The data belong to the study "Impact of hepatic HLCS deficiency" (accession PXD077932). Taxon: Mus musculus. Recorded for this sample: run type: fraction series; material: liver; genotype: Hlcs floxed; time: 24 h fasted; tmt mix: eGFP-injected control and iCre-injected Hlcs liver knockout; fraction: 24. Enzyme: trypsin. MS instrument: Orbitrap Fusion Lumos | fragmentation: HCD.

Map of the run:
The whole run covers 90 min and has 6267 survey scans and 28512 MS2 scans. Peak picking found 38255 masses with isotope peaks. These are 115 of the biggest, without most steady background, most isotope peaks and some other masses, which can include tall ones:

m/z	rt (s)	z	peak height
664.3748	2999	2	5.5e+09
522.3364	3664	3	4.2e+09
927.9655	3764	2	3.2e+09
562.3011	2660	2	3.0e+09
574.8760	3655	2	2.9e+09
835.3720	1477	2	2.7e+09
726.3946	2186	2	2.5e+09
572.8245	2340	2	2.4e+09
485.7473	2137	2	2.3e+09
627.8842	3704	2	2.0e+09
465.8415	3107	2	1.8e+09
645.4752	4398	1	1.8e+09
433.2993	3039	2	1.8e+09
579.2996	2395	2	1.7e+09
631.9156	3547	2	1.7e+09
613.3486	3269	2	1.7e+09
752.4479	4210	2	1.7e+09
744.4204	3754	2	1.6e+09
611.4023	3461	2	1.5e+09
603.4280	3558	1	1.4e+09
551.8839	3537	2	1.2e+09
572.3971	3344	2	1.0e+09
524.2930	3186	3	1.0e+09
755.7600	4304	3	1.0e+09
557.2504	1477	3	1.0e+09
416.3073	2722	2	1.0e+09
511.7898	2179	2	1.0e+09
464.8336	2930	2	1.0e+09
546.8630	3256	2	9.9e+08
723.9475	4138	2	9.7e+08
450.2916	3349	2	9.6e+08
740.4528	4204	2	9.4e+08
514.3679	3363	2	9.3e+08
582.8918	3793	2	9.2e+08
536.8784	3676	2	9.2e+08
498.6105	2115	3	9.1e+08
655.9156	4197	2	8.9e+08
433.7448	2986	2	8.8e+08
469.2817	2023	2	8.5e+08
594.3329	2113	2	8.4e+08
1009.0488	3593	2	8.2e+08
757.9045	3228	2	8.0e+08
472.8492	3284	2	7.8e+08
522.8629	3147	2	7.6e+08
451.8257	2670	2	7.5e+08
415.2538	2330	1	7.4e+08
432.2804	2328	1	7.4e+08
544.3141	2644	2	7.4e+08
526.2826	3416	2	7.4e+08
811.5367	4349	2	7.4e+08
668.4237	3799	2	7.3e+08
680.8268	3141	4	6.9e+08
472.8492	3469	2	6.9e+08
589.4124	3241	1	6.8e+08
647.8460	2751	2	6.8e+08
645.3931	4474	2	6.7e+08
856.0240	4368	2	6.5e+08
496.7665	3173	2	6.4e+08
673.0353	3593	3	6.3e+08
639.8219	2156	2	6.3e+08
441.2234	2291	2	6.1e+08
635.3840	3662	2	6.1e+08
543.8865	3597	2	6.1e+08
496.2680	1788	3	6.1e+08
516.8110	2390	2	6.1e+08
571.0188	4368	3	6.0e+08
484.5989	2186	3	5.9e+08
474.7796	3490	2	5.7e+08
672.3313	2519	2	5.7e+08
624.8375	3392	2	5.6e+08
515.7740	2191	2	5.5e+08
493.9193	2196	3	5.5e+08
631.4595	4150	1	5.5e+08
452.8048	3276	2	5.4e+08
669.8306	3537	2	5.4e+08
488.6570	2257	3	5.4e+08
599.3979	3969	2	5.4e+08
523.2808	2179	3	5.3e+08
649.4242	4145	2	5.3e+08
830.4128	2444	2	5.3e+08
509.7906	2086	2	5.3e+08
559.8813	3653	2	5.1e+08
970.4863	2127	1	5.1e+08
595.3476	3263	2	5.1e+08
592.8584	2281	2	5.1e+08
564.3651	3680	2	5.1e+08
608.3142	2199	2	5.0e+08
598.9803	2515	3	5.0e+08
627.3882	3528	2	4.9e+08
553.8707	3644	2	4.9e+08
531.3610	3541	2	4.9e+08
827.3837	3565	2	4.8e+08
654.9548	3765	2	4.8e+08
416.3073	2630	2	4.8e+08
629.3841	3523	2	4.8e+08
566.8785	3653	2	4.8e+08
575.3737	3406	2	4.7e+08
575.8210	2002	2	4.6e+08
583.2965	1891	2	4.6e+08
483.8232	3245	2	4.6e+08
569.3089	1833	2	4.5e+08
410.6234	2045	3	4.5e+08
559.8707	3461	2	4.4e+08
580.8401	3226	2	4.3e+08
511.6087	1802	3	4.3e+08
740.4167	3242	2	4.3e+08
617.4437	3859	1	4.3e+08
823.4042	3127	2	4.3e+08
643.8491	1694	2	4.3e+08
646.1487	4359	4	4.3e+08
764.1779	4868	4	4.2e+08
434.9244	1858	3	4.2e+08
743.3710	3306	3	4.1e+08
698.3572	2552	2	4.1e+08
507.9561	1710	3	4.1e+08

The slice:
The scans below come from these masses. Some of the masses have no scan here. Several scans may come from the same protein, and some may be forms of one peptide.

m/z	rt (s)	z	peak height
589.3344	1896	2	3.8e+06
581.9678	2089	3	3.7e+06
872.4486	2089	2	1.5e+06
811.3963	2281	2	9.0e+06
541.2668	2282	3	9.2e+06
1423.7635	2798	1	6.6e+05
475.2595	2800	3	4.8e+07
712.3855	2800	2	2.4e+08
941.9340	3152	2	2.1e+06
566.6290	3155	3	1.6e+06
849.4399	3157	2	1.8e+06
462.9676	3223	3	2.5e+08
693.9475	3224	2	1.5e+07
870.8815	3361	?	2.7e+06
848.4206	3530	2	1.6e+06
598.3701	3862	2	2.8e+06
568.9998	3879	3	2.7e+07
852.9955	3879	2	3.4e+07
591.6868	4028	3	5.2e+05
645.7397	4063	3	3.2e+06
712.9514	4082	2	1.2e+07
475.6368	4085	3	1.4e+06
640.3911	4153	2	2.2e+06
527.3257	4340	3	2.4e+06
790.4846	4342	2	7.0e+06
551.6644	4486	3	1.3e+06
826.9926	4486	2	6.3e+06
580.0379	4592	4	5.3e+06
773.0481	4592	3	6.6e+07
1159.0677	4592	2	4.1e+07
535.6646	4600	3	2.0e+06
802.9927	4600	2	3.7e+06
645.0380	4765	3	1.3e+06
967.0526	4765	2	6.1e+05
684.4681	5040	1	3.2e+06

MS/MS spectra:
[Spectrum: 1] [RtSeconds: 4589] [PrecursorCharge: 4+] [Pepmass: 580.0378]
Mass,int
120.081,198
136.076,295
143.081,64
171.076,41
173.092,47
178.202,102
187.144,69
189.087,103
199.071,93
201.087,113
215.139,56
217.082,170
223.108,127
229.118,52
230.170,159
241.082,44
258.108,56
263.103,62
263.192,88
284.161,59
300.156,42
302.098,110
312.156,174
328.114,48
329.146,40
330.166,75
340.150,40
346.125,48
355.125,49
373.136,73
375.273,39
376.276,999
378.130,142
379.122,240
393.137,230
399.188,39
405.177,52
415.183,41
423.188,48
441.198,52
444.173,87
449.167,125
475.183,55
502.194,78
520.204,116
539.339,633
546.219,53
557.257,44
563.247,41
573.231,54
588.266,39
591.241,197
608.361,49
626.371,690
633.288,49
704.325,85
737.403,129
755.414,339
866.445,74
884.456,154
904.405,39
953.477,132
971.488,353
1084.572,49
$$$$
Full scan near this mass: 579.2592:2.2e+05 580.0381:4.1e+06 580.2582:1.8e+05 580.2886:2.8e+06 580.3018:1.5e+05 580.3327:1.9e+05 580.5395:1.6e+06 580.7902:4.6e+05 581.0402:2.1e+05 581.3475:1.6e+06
Proposed peptide: AAFDDAIAELDTLSEESYK(+229.16)
Estimated confidence: high
Source protein: 14-3-3 protein epsilon (Ywhae, P62259)
What each peak is: Imm-F (120.081), Imm-Y (136.076), b2 (143.081), int. AE-CO (173.092), int. TL-CO (187.144), int. DT-CO (189.087), int. DT-H2O (199.071), int. AE (201.087), int. TL (215.139), int. DT (217.082), int. LD (229.118), intact tag (230.170), int. FD (263.103), int. DAI (300.156), int. DDA (302.098), int. LDT-H2O (312.156), int. SEE-H2O (328.114), int. LDT (330.166), int. SEE (346.125), y1 (376.276), int. FDD (378.130), b4 (405.177), int. DDAI (415.183), int. AFDD (449.167), b5-H2O (502.194), b5 (520.204), y2 (539.339), a6 (563.247), b6-H2O (573.231), b6 (591.241), y3-H2O (608.361), y3 (626.371), b7 (704.325), y4-H2O (737.403), y4 (755.414), y5-H2O (866.445), y5 (884.456), b9 (904.405), y6-H2O (953.477), y6 (971.488), y7 (1084.572)

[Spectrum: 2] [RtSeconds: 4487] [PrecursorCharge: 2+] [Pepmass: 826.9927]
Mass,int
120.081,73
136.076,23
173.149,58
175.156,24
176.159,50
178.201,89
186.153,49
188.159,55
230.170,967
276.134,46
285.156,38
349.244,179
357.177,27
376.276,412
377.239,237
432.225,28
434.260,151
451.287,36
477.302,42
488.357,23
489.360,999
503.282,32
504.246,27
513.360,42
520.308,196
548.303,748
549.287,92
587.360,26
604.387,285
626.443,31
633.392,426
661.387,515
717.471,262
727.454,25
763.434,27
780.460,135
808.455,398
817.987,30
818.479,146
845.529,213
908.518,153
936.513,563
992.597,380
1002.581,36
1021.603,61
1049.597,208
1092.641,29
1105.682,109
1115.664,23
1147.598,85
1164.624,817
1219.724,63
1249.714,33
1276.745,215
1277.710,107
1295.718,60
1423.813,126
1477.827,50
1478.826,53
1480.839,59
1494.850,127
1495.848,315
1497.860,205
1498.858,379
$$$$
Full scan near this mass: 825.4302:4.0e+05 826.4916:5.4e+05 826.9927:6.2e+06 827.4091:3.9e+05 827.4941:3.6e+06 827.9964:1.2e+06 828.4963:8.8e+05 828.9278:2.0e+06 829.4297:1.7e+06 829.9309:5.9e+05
Proposed peptide: (+229.16)-FGNIFQLDLK(+229.16)
Estimated confidence: high
Source protein: Cytochrome P450 2E1 (Cyp2e1, Q05421)
What each peak is: Imm-F (120.081), intact tag (230.170), int. FQ (276.134), int. GNI (285.156), a1 (349.244), int. QLD (357.177), y1 (376.276), b1 (377.239), int. GNIF (432.225), b2 (434.260), y2 (489.360), int. FQLD (504.246), a3 (520.308), b3 (548.303), y3-NH3 (587.360), y3 (604.387), a4 (633.392), b4 (661.387), y4 (717.471), a5 (780.460), b5 (808.455), p-H2O^2+ (817.987), p-NH3^2+ (818.479), y5 (845.529), a6 (908.518), b6 (936.513), y6 (992.597), a7 (1021.603), b7 (1049.597), y7 (1105.682), b8-NH3 (1147.598), b8 (1164.624), y8 (1219.724), a9 (1249.714), y9 (1276.745), b9 (1277.710)

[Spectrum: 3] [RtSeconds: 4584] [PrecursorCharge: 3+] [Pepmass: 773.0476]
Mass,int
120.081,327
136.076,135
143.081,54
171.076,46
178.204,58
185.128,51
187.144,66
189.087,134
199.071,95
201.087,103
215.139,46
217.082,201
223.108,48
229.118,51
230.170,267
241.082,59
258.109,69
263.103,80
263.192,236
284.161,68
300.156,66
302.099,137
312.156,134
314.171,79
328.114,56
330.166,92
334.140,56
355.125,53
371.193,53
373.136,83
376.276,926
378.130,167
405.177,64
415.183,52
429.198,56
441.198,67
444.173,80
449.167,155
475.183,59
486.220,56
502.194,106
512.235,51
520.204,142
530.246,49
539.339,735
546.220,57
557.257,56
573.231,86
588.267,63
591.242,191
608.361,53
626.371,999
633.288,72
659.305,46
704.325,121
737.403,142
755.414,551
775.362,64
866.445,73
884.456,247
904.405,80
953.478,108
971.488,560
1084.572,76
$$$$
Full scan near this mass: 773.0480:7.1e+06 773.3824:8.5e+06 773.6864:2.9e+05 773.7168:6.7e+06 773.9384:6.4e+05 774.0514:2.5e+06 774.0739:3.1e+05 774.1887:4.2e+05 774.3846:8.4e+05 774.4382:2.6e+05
Same neutral mass as scan 1, at another charge and at about the same time. Shared peaks include scan 1's b9, y1, y2, y3, y4, y5, y6 and y7.
Proposed peptide: AAFDDAIAELDTLSEESYK(+229.16)
Estimated confidence: high
Source protein: 14-3-3 protein epsilon (Ywhae, P62259)
What each peak is: Imm-F (120.081), Imm-Y (136.076), b2 (143.081), int. AI (185.128), int. TL-CO (187.144), int. DT-CO (189.087), int. DT-H2O (199.071), int. AE (201.087), int. TL (215.139), int. DT (217.082), int. LD (229.118), intact tag (230.170), int. FD (263.103), int. DAI (300.156), int. DDA (302.099), int. LDT-H2O (312.156), int. IAE (314.171), int. LDT (330.166), int. AFD (334.140), int. DAIA (371.193), y1 (376.276), int. FDD (378.130), b4 (405.177), int. DDAI (415.183), int. AELD (429.198), int. AFDD (449.167), b5-H2O (502.194), b5 (520.204), y2 (539.339), b6-H2O (573.231), b6 (591.242), y3-H2O (608.361), y3 (626.371), b7 (704.325), y4-H2O (737.403), y4 (755.414), b8 (775.362), y5-H2O (866.445), y5 (884.456), b9 (904.405), y6-H2O (953.478), y6 (971.488), y7 (1084.572)

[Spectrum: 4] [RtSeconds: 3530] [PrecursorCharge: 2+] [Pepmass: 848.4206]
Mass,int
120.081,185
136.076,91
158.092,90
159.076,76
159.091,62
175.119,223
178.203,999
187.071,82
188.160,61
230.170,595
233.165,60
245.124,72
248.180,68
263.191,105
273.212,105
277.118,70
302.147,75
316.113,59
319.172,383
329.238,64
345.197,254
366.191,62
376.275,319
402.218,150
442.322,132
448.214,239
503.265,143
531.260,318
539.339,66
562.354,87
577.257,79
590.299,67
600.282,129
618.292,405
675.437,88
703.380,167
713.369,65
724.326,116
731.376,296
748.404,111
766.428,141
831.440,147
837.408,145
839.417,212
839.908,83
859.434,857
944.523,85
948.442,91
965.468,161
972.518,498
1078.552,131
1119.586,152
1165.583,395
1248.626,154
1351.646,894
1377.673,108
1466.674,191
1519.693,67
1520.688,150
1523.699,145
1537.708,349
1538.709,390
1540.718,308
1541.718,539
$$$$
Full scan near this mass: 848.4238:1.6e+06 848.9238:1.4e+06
Proposed peptide: (+229.16)-DGESLQLFEEGSR
Estimated confidence: high
Source protein: Phenylalanine--tRNA ligase, mitochondrial (Fars2, Q99M01)
What each peak is: Imm-F (120.081), y1-NH3 (158.092), int. GE-CO (159.076), y1 (175.119), int. GE (187.071), intact tag (230.170), y2-NH3 (245.124), int. FE (277.118), y3-NH3 (302.147), int. EEG (316.113), y3 (319.172), b1 (345.197), b2 (402.218), y4 (448.214), a3 (503.265), b3 (531.260), y5 (577.257), a4 (590.299), b4-H2O (600.282), b4 (618.292), a5 (703.380), b5-H2O (713.369), y6 (724.326), b5 (731.376), a6 (831.440), y7 (837.408), p-H2O^2+ (839.417), p-NH3^2+ (839.908), b6 (859.434), a7 (944.523), y8-NH3 (948.442), y8 (965.468), b7 (972.518), y9 (1078.552), b8 (1119.586), y10 (1165.583), b9 (1248.626), y12 (1351.646), b10 (1377.673)

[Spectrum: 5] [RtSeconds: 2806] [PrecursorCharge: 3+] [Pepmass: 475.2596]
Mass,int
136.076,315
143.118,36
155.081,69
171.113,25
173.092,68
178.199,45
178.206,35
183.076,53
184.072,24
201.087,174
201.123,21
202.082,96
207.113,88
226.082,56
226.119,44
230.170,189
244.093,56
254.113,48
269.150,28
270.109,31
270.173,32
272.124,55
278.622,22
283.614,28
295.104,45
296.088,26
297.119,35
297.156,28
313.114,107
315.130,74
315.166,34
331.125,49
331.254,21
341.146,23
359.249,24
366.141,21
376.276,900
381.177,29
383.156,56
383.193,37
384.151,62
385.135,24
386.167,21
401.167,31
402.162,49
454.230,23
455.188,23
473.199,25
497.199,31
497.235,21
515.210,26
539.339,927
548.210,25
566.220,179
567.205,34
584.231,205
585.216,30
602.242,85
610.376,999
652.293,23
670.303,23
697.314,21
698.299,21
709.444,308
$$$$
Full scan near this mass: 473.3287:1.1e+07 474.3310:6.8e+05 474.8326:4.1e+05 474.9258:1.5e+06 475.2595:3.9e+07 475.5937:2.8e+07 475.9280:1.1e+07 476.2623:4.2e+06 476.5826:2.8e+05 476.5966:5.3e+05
Proposed peptide: EAAENSLVAYK(+229.16)
Estimated confidence: high
Source protein: 14-3-3 protein epsilon (Ywhae, P62259)
What each peak is: Imm-Y (136.076), int. VA-CO (143.118), int. VA (171.113), a2 (173.092), b2-H2O (183.076), int. NS-H2O (184.072), b2 (201.087), int. SL (201.123), int. NS (202.082), int. EN-H2O (226.082), intact tag (230.170), int. EN (244.093), b3-H2O (254.113), y2^2+ (270.173), b3 (272.124), int. AEN-H2O (297.119), int. NSL-H2O (297.156), int. ENS-H2O (313.114), int. AEN (315.130), int. NSL (315.166), int. ENS (331.125), y1-NH3 (359.249), y1 (376.276), b4-H2O (383.156), int. AAEN (386.167), b4 (401.167), int. AENS (402.162), b5-H2O (497.199), b5 (515.210), y2 (539.339), b6-H2O (584.231), b6-NH3 (585.216), b6 (602.242), y3 (610.376), b7-H2O (697.314), b7-NH3 (698.299), y4 (709.444)

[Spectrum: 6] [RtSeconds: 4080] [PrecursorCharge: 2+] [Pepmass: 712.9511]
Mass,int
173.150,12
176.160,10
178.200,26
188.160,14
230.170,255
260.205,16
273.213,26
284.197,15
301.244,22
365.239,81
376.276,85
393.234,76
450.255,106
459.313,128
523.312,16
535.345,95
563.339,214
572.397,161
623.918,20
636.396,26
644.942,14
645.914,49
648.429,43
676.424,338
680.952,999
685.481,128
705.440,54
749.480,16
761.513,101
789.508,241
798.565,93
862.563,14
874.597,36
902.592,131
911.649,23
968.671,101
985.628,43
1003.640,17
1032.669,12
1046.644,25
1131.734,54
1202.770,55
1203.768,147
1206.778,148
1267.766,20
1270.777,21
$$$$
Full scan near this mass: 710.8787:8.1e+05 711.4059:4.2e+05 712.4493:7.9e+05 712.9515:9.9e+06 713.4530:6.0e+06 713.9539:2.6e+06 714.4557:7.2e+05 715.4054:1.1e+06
Proposed peptide: (+229.16)-YGLLILM(+15.99)K(+229.16)
Estimated confidence: high
Source protein: Cytochrome P450 2E1 (Cyp2e1, Q05421)
What each peak is: intact tag (230.170), int. GLL (284.197), a1 (365.239), y1 (376.276), b1 (393.234), b2 (450.255), y2-CH4SO (459.313), y2 (523.312), a3 (535.345), b3 (563.339), y3-CH4SO (572.397), y3 (636.396), a4 (648.429), b4 (676.424), p-CH4SO^2+ (680.952), y4-CH4SO (685.481), y4 (749.480), a5 (761.513), b5 (789.508), y5-CH4SO (798.565), y5 (862.563), a6 (874.597), b6 (902.592), y6-CH4SO (911.649), y7-CH4SO (968.671), b7-CH4SO (985.628), y7 (1032.669)

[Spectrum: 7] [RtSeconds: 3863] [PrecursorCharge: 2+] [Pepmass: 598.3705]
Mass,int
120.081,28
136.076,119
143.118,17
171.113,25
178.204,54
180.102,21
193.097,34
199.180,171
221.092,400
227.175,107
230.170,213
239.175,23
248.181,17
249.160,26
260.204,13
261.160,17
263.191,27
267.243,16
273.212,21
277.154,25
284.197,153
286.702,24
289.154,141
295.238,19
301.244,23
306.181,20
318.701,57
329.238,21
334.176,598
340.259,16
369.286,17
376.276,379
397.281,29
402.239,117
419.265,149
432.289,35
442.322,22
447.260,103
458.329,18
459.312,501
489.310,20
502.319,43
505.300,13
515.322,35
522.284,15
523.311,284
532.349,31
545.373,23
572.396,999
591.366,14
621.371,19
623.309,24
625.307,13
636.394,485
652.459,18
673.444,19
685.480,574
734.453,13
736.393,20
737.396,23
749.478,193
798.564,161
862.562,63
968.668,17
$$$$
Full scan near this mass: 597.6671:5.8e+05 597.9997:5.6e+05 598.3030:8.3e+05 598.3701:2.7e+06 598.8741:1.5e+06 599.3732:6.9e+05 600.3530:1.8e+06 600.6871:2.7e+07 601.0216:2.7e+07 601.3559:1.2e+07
Against scan 6, this peptide measures about 229.16 Da lighter. Recurring here: that scan's y1, y2, y3, y4 and y5. Shifted by that mass: that scan's b2 to 221.092, b3 to 334.176, b4 to 447.260.
Proposed peptide: YGLLILM(+15.99)K(+229.16)
Estimated confidence: high
Source protein: Cytochrome P450 2E1 (Cyp2e1, Q05421)
What each peak is: Imm-Y (136.076), a2 (193.097), b2 (221.092), intact tag (230.170), int. GLL (284.197), a3 (306.181), b3 (334.176), int. LLI (340.259), y1 (376.276), int. GLLI (397.281), a4 (419.265), b4 (447.260), y2-CH4SO (459.312), y2-H2O (505.300), y2 (523.311), y3-CH4SO (572.396), y3 (636.394), y4-CH4SO (685.480), y4 (749.478), y5-CH4SO (798.564), y5 (862.562), y7-CH4SO (968.668)

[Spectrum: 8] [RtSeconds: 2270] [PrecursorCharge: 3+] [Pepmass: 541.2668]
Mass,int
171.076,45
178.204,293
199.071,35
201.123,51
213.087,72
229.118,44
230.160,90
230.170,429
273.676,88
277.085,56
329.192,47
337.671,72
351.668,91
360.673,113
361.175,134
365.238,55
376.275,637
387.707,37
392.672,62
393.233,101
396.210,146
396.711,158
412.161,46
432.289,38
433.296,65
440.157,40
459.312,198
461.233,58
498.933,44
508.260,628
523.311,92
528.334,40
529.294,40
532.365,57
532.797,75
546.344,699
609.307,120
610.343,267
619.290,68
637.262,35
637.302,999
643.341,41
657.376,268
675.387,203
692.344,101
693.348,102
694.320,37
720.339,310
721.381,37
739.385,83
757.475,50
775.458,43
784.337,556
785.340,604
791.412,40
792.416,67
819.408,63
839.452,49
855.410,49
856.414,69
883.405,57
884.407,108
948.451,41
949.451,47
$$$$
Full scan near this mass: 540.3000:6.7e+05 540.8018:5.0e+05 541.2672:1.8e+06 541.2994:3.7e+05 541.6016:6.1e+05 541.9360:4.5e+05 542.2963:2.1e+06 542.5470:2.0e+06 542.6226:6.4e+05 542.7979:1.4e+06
Proposed peptide: (+229.16)-YDEM(+15.99)VESM(+15.99)K(+229.16)
Estimated confidence: high
Source protein: 14-3-3 protein epsilon (Ywhae, P62259)
What each peak is: intact tag (230.170), a1 (365.238), y1 (376.275), b1 (393.233), y2-CH4SO (459.312), b2 (508.260), y2 (523.311), y3-CH4SO (546.344), a3 (609.307), y3 (610.343), b3-H2O (619.290), b3 (637.302), y4-CH4SO (675.387), b4-CH4SO (720.339), y4-H2O (721.381), y4 (739.385), b4 (784.337), b5-CH4SO (819.408), a5 (855.410), b5 (883.405), b6-CH4SO (948.451), b6-CH4SO isotope (949.451)

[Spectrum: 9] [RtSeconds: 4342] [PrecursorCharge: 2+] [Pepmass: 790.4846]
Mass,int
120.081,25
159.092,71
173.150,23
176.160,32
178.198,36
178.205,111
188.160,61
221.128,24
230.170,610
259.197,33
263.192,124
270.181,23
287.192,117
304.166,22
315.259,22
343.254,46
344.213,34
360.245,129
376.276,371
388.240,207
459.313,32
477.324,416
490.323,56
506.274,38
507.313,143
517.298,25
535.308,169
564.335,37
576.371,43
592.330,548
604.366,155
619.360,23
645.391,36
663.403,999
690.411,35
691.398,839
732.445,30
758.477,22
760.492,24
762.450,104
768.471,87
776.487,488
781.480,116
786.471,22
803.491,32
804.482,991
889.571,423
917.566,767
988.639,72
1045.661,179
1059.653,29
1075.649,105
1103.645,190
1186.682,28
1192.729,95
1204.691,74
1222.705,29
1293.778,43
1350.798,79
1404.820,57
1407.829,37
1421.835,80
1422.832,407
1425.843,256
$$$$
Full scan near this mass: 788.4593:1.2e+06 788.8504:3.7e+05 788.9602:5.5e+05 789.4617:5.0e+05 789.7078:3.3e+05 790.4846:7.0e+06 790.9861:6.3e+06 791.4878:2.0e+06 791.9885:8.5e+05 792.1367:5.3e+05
Proposed peptide: (+229.16)-GTFGVLLWTK(+229.16)
Estimated confidence: high
Source protein: Glutathione S-transferase theta-2 (Gstt2, Q61133)
What each peak is: Imm-F (120.081), Imm-W (159.092), intact tag (230.170), a1 (259.197), int. GVL (270.181), b1 (287.192), int. FGV (304.166), a2 (360.245), y1 (376.276), b2 (388.240), y2-H2O (459.313), y2 (477.324), a3 (507.313), b3-H2O (517.298), b3 (535.308), a4 (564.335), b4 (592.330), y3-H2O (645.391), y3 (663.403), b5 (691.398), y4-H2O (758.477), y4 (776.487), p-H2O^2+ (781.480), b6-H2O (786.471), b6 (804.482), y5 (889.571), b7 (917.566), y6 (988.639), y7 (1045.661), a8 (1075.649), b8 (1103.645), b9-H2O (1186.682), y8 (1192.729), b9 (1204.691), y9 (1293.778)

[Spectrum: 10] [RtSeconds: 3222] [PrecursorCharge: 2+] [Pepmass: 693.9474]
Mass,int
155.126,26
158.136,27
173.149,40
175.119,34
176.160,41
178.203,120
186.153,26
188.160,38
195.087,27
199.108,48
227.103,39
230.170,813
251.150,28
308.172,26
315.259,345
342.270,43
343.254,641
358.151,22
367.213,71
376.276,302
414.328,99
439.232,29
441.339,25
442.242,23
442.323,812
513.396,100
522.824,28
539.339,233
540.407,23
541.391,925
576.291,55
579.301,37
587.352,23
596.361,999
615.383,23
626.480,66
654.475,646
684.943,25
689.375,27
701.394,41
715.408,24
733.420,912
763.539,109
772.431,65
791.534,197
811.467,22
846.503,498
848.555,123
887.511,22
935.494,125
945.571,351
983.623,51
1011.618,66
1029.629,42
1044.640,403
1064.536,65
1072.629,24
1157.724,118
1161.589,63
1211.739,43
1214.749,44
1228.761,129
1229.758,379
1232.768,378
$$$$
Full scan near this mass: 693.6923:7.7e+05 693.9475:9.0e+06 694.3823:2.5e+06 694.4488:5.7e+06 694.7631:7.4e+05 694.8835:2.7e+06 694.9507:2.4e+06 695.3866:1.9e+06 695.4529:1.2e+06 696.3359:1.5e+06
Proposed peptide: (+229.16)-IVVLHGYK(+229.16)
Estimated confidence: high
Source protein: Cytochrome P450 2E1 (Cyp2e1, Q05421)
What each peak is: int. HG (195.087), intact tag (230.170), int. LH (251.150), int. LHG (308.172), a1 (315.259), b1 (343.254), int. HGY (358.151), y4^2+ (367.213), y1 (376.276), a2 (414.328), b2 (442.323), a3 (513.396), y7^2+ (522.824), y2 (539.339), b3 (541.391), y3 (596.361), a4 (626.480), b4 (654.475), p-H2O^2+ (684.943), y4-H2O (715.408), y4 (733.420), a5 (763.539), b5 (791.534), y5 (846.503), b6 (848.555), y6 (945.571), a7 (983.623), b7 (1011.618), y7 (1044.640)

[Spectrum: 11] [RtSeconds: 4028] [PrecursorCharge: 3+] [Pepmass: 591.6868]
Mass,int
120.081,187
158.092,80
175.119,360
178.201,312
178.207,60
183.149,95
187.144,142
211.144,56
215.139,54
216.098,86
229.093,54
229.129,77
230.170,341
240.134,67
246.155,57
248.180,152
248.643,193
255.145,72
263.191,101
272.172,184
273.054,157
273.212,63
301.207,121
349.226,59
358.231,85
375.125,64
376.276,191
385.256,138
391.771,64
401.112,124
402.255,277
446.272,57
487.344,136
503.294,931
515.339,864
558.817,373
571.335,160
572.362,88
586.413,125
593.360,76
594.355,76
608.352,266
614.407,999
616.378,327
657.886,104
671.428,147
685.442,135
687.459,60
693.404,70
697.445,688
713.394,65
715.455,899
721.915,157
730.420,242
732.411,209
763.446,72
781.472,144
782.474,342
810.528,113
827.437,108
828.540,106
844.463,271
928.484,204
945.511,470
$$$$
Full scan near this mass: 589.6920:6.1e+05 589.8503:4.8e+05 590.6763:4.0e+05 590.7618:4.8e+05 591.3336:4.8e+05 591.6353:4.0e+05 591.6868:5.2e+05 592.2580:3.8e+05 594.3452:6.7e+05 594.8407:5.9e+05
Proposed peptide: (+229.16)-ATLVTITNNIGSIAR
Estimated confidence: high
Source protein: Pantothenate kinase 1 (Pank1, Q8K4K6)
What each peak is: y1-NH3 (158.092), y1 (175.119), int. TL-CO (187.144), int. TL (215.139), int. TN (216.098), int. NN (229.093), y2-NH3 (229.129), intact tag (230.170), y2 (246.155), a1 (273.212), b1 (301.207), b2 (402.255), y4 (446.272), a3 (487.344), y5 (503.294), b3 (515.339), a4 (586.413), b4 (614.407), y6 (616.378), a5 (687.459), b5-H2O (697.445), y7-NH3 (713.394), b5 (715.455), y7 (730.420), b6-H2O (810.528), y8-NH3 (827.437), b6 (828.540), y8 (844.463), y9-NH3 (928.484), y9 (945.511)

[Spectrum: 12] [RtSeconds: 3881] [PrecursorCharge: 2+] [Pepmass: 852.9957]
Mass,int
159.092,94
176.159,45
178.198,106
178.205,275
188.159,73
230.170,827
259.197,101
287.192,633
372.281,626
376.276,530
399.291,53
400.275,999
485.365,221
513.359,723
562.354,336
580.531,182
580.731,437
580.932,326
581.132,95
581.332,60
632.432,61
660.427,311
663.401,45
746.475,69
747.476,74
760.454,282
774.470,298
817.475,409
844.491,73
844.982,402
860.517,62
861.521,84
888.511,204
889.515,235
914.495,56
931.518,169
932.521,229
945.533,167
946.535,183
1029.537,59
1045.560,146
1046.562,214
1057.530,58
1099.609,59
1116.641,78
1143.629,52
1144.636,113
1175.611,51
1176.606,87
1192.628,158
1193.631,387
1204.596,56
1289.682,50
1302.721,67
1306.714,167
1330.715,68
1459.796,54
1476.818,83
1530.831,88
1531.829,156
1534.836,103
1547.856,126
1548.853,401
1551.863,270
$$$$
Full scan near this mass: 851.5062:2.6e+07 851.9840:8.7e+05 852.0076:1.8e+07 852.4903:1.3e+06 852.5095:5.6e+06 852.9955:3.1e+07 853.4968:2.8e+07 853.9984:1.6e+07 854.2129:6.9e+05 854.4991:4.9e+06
Proposed peptide: (+229.16)-GIIFNNGPTWK(+229.16)
Estimated confidence: high
Source protein: Cytochrome P450 2E1 (Cyp2e1, Q05421)
What each peak is: Imm-W (159.092), intact tag (230.170), a1 (259.197), b1 (287.192), a2 (372.281), y1 (376.276), b2 (400.275), a3 (485.365), b3 (513.359), y2 (562.354), a4 (632.432), b4 (660.427), y3 (663.401), a5 (746.475), y4 (760.454), b5 (774.470), y5 (817.475), a6 (860.517), b6 (888.511), y6-NH3 (914.495), y6 (931.518), b7 (945.533), b7 isotope (946.535), y7 (1045.560), b9 (1143.629), y8-NH3 (1175.611), y8 (1192.628)

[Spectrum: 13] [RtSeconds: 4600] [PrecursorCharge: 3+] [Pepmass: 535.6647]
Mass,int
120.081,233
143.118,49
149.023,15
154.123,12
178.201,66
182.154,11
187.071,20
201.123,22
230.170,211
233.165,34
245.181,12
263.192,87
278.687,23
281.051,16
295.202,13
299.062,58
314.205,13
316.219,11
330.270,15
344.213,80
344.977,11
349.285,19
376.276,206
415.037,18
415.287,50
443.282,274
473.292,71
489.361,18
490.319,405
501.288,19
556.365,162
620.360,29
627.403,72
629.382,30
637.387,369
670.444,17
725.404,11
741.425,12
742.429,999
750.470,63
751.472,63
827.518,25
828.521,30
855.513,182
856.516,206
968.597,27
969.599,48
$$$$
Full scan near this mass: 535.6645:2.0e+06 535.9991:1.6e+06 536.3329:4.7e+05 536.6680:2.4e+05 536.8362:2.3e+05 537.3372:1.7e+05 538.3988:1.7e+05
Proposed peptide: (+229.16)-NVIADILFNK(+229.16)
Estimated confidence: high
Source protein: Cytochrome P450 2E1 (Cyp2e1, Q05421)
What each peak is: Imm-F (120.081), int. AD (187.071), intact tag (230.170), a1 (316.219), b1 (344.213), y1 (376.276), a2 (415.287), b2 (443.282), y2-NH3 (473.292), y2 (490.319), b3 (556.365), y3-NH3 (620.360), b4 (627.403), y3 (637.387), b5-NH3 (725.404), b5 (742.429), y4 (750.470), a6 (827.518), b6 (855.513), b7 (968.597)

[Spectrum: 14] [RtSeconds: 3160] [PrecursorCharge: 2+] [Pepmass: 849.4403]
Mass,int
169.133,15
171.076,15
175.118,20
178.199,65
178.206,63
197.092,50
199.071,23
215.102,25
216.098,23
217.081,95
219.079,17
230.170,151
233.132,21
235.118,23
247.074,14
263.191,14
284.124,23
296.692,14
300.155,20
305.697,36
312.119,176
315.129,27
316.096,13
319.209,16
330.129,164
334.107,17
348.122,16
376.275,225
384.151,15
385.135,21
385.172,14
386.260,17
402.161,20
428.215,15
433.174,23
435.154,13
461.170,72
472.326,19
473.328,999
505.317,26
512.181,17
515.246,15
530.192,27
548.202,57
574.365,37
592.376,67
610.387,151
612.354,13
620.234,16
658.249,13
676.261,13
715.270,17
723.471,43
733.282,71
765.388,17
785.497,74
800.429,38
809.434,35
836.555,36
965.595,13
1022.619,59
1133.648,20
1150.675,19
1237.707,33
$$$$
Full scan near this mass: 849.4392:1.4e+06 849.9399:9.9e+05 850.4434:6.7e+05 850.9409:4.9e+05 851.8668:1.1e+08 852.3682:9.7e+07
Proposed peptide: (+42.01)-ATDMSQGELIHPK(+229.16)
Estimated confidence: high
Source protein: Heterochromatin protein 1-binding protein 3 (Hp1bp3, Q3TEA8)
What each peak is: b2-H2O (197.092), int. TD-H2O (199.071), b2 (215.102), int. SQ (216.098), int. TD (217.081), int. MS (219.079), intact tag (230.170), int. HP (235.118), int. DM (247.074), int. GEL (300.155), b3-H2O (312.119), int. QGE (315.129), int. DMS-H2O (316.096), b3 (330.129), int. DMS (334.107), int. TDM (348.122), y1 (376.275), int. SQGE (402.161), int. QGEL (428.215), a4 (433.174), int. TDMS (435.154), b4 (461.170), y2 (473.328), b5-H2O (530.192), b5 (548.202), y3-H2O (592.376), y3 (610.387), b6-H2O (658.249), b6 (676.261), b7-H2O (715.270), y4 (723.471), b7 (733.282), y5 (836.555), y6 (965.595), y7 (1022.619), y8-NH3 (1133.648), y8 (1150.675), y9 (1237.707)

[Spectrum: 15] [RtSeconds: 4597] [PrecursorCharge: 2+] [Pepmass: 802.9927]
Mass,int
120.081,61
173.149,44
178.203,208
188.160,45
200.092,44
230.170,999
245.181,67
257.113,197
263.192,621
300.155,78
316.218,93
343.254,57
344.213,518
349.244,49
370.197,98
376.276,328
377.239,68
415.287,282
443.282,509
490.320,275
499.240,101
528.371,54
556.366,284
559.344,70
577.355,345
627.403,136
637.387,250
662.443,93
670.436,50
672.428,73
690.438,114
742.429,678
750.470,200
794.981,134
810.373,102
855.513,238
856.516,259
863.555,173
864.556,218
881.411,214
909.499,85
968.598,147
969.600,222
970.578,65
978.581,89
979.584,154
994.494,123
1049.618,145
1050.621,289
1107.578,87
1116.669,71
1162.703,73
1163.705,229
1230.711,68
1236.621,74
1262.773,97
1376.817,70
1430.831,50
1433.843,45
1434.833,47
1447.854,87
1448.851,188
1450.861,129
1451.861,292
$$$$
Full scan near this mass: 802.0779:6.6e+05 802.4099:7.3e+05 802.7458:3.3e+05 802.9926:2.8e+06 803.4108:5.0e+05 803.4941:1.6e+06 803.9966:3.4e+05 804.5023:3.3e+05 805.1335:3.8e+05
Same neutral mass as scan 13, in a different charge state and at about the same time. Shared peaks include that scan's b4, b5, b6, b7, y1, y2, y3 and y4.
Proposed peptide: (+229.16)-NVIADILFNK(+229.16)
Estimated confidence: high
Source protein: Cytochrome P450 2E1 (Cyp2e1, Q05421)
What each peak is: Imm-F (120.081), intact tag (230.170), int. IAD (300.155), a1 (316.218), b1 (344.213), y1 (376.276), a2 (415.287), b2 (443.282), y2 (490.320), a3 (528.371), b3 (556.366), b4 (627.403), y3 (637.387), b5 (742.429), y4 (750.470), b6 (855.513), b6 isotope (856.516), y5 (863.555), b7 (968.598), y6 (978.581), y7 (1049.618), y8 (1162.703)

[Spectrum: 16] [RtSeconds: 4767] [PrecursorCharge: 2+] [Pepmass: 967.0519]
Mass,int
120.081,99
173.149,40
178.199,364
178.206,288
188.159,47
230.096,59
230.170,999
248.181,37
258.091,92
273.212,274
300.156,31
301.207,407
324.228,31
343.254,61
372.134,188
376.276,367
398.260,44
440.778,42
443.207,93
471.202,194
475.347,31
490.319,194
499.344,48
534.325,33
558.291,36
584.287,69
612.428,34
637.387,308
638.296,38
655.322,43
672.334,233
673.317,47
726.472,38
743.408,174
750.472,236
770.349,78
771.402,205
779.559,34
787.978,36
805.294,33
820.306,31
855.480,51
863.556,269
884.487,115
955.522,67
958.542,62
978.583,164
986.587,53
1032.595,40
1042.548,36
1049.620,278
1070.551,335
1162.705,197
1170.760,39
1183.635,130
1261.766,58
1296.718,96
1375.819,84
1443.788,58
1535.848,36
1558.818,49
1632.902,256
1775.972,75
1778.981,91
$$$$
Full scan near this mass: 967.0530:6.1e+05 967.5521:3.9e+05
Against scan 13, this peptide measures about 328.12 Da heavier. The peaks in common include scan 13's y1, y2, y3 and y4. Shifted by that mass: that scan's b1 to 672.334 (b4 here), b2 to 771.402 (b5 here), b3 to 884.487 (b6 here), b4 to 955.522 (b7 here), b5 to 1070.551 (b8 here).
Proposed peptide: (+229.16)-APC(+57.02)NVIADILFNK(+229.16)
Estimated confidence: high
Source protein: Cytochrome P450 2E1 (Cyp2e1, Q05421)
What each peak is: Imm-F (120.081), int. PC(+57.02)-CO (230.096), intact tag (230.170), int. PC(+57.02) (258.091), a1 (273.212), int. IAD (300.156), b1 (301.207), int. PC(+57.02)N (372.134), y1 (376.276), b2 (398.260), int. PC(+57.02)NV (471.202), y2 (490.319), b3 (558.291), int. PC(+57.02)NVI (584.287), y3 (637.387), int. PC(+57.02)NVIA (655.322), b4 (672.334), a5 (743.408), y4 (750.472), b5 (771.402), y5 (863.556), b6 (884.487), b7 (955.522), p-NH3^2+ (958.542), y6 (978.583), y7-NH3 (1032.595), y7 (1049.620), b8 (1070.551), y8 (1162.705), b9 (1183.635), y9 (1261.766), b10 (1296.718), y10 (1375.819), b11 (1443.788), y11 (1535.848), y12 (1632.902)

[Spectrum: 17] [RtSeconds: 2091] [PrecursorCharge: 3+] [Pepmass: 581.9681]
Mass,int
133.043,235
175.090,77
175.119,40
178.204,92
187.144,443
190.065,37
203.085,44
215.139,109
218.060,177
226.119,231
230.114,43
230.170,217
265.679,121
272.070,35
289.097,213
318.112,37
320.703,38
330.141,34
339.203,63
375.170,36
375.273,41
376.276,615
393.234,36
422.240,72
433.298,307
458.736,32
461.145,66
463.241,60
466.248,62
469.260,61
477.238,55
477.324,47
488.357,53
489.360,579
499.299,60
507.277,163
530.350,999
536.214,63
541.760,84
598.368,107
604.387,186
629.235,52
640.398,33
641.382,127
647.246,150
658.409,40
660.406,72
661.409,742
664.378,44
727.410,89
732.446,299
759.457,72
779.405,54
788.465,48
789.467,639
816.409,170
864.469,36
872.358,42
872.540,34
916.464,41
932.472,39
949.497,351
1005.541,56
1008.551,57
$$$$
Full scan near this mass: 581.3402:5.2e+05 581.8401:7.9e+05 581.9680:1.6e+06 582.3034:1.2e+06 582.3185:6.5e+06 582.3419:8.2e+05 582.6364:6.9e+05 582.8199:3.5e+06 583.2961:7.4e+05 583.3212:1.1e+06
Proposed peptide: MADSGGQPQLTQPGK(+229.16)
Estimated confidence: high
Source protein: Protein NDRG2 (Ndrg2, Q9QYG0)
What each peak is: a2 (175.090), b2 (203.085), intact tag (230.170), y3^2+ (265.679), b3 (318.112), int. SGGQ (330.141), int. PQL (339.203), y1 (376.276), y2 (433.298), y3 (530.350), b7-H2O (629.235), y4-H2O (640.398), y4-NH3 (641.382), b7 (647.246), y4 (658.409), y5 (759.457), b9 (872.358), y6 (872.540)

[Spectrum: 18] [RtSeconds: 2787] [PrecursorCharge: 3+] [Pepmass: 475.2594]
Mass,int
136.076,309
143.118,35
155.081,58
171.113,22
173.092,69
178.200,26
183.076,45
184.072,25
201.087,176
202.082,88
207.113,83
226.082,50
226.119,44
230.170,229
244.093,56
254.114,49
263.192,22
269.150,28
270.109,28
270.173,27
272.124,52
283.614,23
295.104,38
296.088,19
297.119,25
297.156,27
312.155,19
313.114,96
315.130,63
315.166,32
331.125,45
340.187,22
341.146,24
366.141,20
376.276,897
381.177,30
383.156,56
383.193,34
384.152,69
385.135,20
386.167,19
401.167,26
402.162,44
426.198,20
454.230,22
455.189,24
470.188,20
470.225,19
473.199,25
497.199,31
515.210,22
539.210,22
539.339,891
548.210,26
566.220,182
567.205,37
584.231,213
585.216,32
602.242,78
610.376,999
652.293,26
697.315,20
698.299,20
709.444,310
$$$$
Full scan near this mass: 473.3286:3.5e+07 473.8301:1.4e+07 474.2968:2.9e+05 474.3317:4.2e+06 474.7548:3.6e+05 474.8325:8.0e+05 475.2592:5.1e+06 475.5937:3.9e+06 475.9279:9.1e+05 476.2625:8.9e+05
Same precursor as scan 5 and at about the same time. Shared peaks include that scan's b4, b5, b6, y1, y2, y2^2+, y3 and y4.
Proposed peptide: EAAENSLVAYK(+229.16)
Estimated confidence: high
Source protein: 14-3-3 protein epsilon (Ywhae, P62259)
What each peak is: Imm-Y (136.076), int. VA-CO (143.118), int. VA (171.113), a2 (173.092), b2-H2O (183.076), int. NS-H2O (184.072), b2 (201.087), int. NS (202.082), int. EN-H2O (226.082), intact tag (230.170), int. EN (244.093), b3-H2O (254.114), y2^2+ (270.173), b3 (272.124), int. AEN-H2O (297.119), int. NSL-H2O (297.156), int. ENS-H2O (313.114), int. AEN (315.130), int. NSL (315.166), int. ENS (331.125), y1 (376.276), b4-H2O (383.156), int. AAEN (386.167), b4 (401.167), int. AENS (402.162), b5-H2O (497.199), b5 (515.210), y2 (539.339), b6-H2O (584.231), b6-NH3 (585.216), b6 (602.242), y3 (610.376), b7-H2O (697.315), b7-NH3 (698.299), y4 (709.444)

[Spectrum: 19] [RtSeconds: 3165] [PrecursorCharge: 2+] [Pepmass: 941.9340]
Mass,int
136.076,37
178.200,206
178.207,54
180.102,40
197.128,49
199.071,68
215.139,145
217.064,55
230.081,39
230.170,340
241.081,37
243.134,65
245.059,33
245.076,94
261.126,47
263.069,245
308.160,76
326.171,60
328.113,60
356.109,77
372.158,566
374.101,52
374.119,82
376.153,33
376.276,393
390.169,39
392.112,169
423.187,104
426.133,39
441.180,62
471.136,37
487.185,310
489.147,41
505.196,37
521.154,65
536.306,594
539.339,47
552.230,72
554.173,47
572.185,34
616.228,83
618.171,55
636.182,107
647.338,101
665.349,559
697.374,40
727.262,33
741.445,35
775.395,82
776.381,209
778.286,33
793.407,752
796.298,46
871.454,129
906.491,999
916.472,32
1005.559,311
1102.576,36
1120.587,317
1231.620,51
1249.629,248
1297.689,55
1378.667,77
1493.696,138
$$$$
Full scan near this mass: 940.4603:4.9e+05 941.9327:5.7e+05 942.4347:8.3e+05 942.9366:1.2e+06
Proposed peptide: ELM(+15.99)DEEDVLQEC(+57.02)K(+229.16)
Estimated confidence: high
Source protein: Serine/threonine-protein phosphatase 6 regulatory subunit 3 (Ppp6r3, Q922D4)
What each peak is: a2 (215.139), intact tag (230.170), b2 (243.134), int. DE (245.076), int. LM(+15.99) (261.126), int. M(+15.99)D (263.069), b3-CH4SO (326.171), int. DEE-H2O (356.109), b3-H2O (372.158), int. M(+15.99)DE-H2O (374.101), int. DEE (374.119), int. LM(+15.99)D (376.153), y1 (376.276), b3 (390.169), int. M(+15.99)DE (392.112), b4-H2O (487.185), int. DEED (489.147), b4 (505.196), int. M(+15.99)DEE (521.154), y2 (536.306), b5-H2O (616.228), y3-H2O (647.338), y3 (665.349), y4-H2O (775.395), y4-NH3 (776.381), y4 (793.407), y5 (906.491), y6 (1005.559), y7-H2O (1102.576), y7 (1120.587), y8-H2O (1231.620), y8 (1249.629), y9 (1378.667), y10 (1493.696)

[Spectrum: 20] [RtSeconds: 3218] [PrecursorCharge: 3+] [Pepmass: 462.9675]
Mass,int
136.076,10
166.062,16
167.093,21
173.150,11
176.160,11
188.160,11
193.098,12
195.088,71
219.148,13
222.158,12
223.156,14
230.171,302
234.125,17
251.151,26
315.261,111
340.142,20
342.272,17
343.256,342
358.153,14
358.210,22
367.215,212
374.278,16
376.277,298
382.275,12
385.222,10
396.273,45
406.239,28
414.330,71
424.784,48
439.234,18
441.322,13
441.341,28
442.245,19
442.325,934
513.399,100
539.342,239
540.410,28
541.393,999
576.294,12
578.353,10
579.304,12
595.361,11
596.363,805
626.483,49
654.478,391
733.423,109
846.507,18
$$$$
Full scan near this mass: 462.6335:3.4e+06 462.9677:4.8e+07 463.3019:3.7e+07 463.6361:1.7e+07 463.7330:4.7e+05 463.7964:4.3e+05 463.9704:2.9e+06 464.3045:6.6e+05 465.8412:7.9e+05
The same neutral mass as scan 10, in a different charge state and at about the same time. The peaks in common include scan 10's b3, b4, y1, y2, y3, y4, y4^2+ and y5.
Proposed peptide: (+229.16)-IVVLHGYK(+229.16)
Estimated confidence: high
Source protein: Cytochrome P450 2E1 (Cyp2e1, Q05421)
What each peak is: Imm-Y (136.076), int. HG-CO (167.093), int. HG (195.088), int. LH-CO (223.156), intact tag (230.171), int. LH (251.151), a1 (315.261), b1 (343.256), int. HGY (358.153), y4^2+ (367.215), y1 (376.277), b5^2+ (396.273), a2 (414.330), b6^2+ (424.784), b2 (442.325), a3 (513.399), y2 (539.342), b3 (541.393), y3-H2O (578.353), y3 (596.363), a4 (626.483), b4 (654.478), y4 (733.423), y5 (846.507)

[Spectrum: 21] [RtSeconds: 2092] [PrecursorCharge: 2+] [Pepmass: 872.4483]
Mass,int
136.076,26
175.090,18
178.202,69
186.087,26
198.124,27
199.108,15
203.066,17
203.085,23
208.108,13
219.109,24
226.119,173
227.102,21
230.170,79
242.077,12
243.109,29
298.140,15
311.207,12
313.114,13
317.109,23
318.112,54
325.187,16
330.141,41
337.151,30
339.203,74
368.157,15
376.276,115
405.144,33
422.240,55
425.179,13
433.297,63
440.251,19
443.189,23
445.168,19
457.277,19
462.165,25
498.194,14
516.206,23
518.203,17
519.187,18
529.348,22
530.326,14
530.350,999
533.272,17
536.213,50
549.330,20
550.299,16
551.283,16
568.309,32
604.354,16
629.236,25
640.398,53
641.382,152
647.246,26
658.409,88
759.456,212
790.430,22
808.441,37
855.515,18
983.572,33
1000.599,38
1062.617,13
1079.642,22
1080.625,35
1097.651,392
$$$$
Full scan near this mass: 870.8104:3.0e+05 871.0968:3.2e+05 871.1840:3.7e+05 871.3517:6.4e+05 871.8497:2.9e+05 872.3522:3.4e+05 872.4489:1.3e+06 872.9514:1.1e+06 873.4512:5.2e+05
Same neutral mass as scan 17, in a different charge state and at about the same time. The peaks in common include that scan's b2, b3, b7, y1, y2, y3, y4 and y5.
Proposed peptide: MADSGGQPQLTQPGK(+229.16)
Estimated confidence: high
Source protein: Protein NDRG2 (Ndrg2, Q9QYG0)
What each peak is: a2 (175.090), int. GQ (186.087), int. QP-CO (198.124), int. DS (203.066), b2 (203.085), int. QP (226.119), intact tag (230.170), int. GGQ (243.109), int. DSGG (317.109), b3 (318.112), int. SGGQ (330.141), int. PQL (339.203), y1 (376.276), b4 (405.144), y2 (433.297), int. PQLT (440.251), b5 (462.165), b6 (519.187), y3 (530.350), y8^2+ (549.330), int. PQLTQ (568.309), y9-H2O^2+ (604.354), b7-H2O (629.236), y4-H2O (640.398), y4-NH3 (641.382), b7 (647.246), y4 (658.409), y5 (759.456), y6-NH3 (855.515), y7-NH3 (983.572), y7 (1000.599), y8-H2O (1079.642), y8-NH3 (1080.625), y8 (1097.651)

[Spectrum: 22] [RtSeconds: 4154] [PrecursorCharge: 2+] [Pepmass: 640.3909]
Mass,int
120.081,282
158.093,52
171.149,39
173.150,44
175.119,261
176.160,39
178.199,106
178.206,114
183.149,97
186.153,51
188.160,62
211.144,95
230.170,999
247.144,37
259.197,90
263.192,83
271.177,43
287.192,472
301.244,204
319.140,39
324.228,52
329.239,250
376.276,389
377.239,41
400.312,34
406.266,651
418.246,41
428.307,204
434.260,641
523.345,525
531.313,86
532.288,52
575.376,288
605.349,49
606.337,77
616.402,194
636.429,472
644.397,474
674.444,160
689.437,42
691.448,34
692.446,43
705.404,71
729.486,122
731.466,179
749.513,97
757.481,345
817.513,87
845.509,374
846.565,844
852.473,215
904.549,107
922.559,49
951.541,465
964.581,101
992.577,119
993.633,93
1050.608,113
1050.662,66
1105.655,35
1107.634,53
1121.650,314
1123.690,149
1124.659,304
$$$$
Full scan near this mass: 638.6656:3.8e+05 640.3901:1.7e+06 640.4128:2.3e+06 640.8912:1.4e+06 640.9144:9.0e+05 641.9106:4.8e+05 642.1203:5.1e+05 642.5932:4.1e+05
Proposed peptide: (+229.16)-VVFVGNFLR
Estimated confidence: high
Source protein: Pantothenate kinase 1 (Pank1, Q8K4K6) (or a close relative)
What each peak is: Imm-F (120.081), y1-NH3 (158.093), y1 (175.119), intact tag (230.170), y2-NH3 (271.177), a1 (301.244), int. GNF (319.140), b1 (329.239), a2 (400.312), y3-NH3 (418.246), b2 (428.307), y4-NH3 (532.288), b3 (575.376), y5 (606.337), b4 (674.444), y6 (705.404), b5 (731.466), a6 (817.513), b6 (845.509), y7 (852.473), y8 (951.541), a7 (964.581), b7 (992.577), b8 (1105.655)

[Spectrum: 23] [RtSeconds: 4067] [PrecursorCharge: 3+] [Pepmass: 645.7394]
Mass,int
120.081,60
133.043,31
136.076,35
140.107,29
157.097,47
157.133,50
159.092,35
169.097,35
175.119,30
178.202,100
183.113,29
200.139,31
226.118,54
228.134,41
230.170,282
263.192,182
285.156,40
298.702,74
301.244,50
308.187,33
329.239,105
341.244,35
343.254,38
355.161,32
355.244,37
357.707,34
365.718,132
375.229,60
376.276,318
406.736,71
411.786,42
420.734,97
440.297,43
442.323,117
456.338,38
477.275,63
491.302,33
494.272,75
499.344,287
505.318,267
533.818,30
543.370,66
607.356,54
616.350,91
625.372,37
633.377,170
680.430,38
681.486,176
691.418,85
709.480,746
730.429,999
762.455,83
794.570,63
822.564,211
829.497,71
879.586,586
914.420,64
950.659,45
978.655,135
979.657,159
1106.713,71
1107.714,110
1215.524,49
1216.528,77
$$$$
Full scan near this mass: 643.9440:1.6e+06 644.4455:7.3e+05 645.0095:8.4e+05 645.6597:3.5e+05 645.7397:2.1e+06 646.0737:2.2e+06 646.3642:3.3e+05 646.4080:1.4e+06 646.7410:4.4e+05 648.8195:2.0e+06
Proposed peptide: (+229.16)-VLGPLIGVQVPQEK(+229.16)
Estimated confidence: high
Source protein: Glutathione S-transferase theta-2 (Gstt2, Q61133)
What each peak is: int. GV (157.097), int. VQ-CO (200.139), int. PQ (226.118), int. VQ (228.134), intact tag (230.170), int. GVQ (285.156), a1 (301.244), y3-H2O^2+ (308.187), b1 (329.239), int. PQE (355.161), y4^2+ (365.718), y1 (376.276), y5-NH3^2+ (406.736), b2 (442.323), b3 (499.344), y2 (505.318), y3-NH3 (616.350), y3 (633.377), a5 (681.486), b5 (709.480), y4 (730.429), a6 (794.570), b6 (822.564), y5 (829.497), b7 (879.586), a8 (950.659), b8 (978.655), b8 isotope (979.657), b9 (1106.713)

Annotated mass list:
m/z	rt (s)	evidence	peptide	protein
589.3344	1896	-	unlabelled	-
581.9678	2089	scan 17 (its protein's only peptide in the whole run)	MADSGGQPQLTQPGK(+229.16)	Ndrg2 (rests on one peptide)
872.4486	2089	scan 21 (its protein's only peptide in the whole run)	MADSGGQPQLTQPGK(+229.16)	Ndrg2 (rests on one peptide)
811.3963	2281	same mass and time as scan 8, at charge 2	(+229.16)-YDEM(+15.99)VESM(+15.99)K(+229.16)	Ywhae
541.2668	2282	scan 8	(+229.16)-YDEM(+15.99)VESM(+15.99)K(+229.16)	Ywhae
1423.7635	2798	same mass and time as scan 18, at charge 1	EAAENSLVAYK(+229.16)	Ywhae
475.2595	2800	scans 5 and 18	EAAENSLVAYK(+229.16)	Ywhae
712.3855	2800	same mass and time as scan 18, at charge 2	EAAENSLVAYK(+229.16)	Ywhae
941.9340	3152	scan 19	ELM(+15.99)DEEDVLQEC(+57.02)K(+229.16)	Ppp6r3
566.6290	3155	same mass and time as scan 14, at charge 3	(+42.01)-ATDMSQGELIHPK(+229.16)	Hp1bp3
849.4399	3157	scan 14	(+42.01)-ATDMSQGELIHPK(+229.16)	Hp1bp3
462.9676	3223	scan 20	(+229.16)-IVVLHGYK(+229.16)	Cyp2e1
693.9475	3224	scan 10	(+229.16)-IVVLHGYK(+229.16)	Cyp2e1
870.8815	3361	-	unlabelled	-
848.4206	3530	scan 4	(+229.16)-DGESLQLFEEGSR	Fars2
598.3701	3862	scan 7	YGLLILM(+15.99)K(+229.16)	Cyp2e1
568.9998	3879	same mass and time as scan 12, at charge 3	(+229.16)-GIIFNNGPTWK(+229.16)	Cyp2e1
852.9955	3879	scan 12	(+229.16)-GIIFNNGPTWK(+229.16)	Cyp2e1
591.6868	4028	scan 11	(+229.16)-ATLVTITNNIGSIAR	Pank1
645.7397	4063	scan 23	(+229.16)-VLGPLIGVQVPQEK(+229.16)	Gstt2
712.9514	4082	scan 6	(+229.16)-YGLLILM(+15.99)K(+229.16)	Cyp2e1
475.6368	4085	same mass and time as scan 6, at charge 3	(+229.16)-YGLLILM(+15.99)K(+229.16)	Cyp2e1
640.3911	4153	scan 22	(+229.16)-VVFVGNFLR	Pank1 (or a close relative)
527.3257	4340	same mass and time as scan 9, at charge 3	(+229.16)-GTFGVLLWTK(+229.16)	Gstt2
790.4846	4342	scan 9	(+229.16)-GTFGVLLWTK(+229.16)	Gstt2
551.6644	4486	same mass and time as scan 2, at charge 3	(+229.16)-FGNIFQLDLK(+229.16)	Cyp2e1
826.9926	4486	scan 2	(+229.16)-FGNIFQLDLK(+229.16)	Cyp2e1
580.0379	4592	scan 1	AAFDDAIAELDTLSEESYK(+229.16)	Ywhae
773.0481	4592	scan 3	AAFDDAIAELDTLSEESYK(+229.16)	Ywhae
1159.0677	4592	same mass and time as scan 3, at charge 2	AAFDDAIAELDTLSEESYK(+229.16)	Ywhae
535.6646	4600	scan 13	(+229.16)-NVIADILFNK(+229.16)	Cyp2e1
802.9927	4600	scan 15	(+229.16)-NVIADILFNK(+229.16)	Cyp2e1
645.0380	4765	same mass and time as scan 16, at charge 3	(+229.16)-APC(+57.02)NVIADILFNK(+229.16)	Cyp2e1
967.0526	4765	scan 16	(+229.16)-APC(+57.02)NVIADILFNK(+229.16)	Cyp2e1
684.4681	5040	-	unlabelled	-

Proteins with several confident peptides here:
- Scans 1, 3, 5, 8 and 18: 3 peptides of 14-3-3 protein epsilon (Ywhae, P62259). These scans cover residues 20-28, 143-153 and 197-215 of its 255 residues.
- Scans 2, 6, 7, 10, 12, 13, 15, 16 and 20: 6 peptides of Cytochrome P450 2E1 (Cyp2e1, Q05421). These scans cover residues 42-51, 77-84, 113-123, 175-187 and 310-317 of its 493 residues.
- Scans 9 and 23: 2 peptides of Glutathione S-transferase theta-2 (Gstt2, Q61133). These scans cover residues 108-131 of its 244 residues.
- Scans 11 and 22: 2 peptides of Pantothenate kinase 1 (Pank1, Q8K4K6). These scans cover residues 467-481 and 492-500 of its 548 residues. 1 of the peptides could also come from a close relative.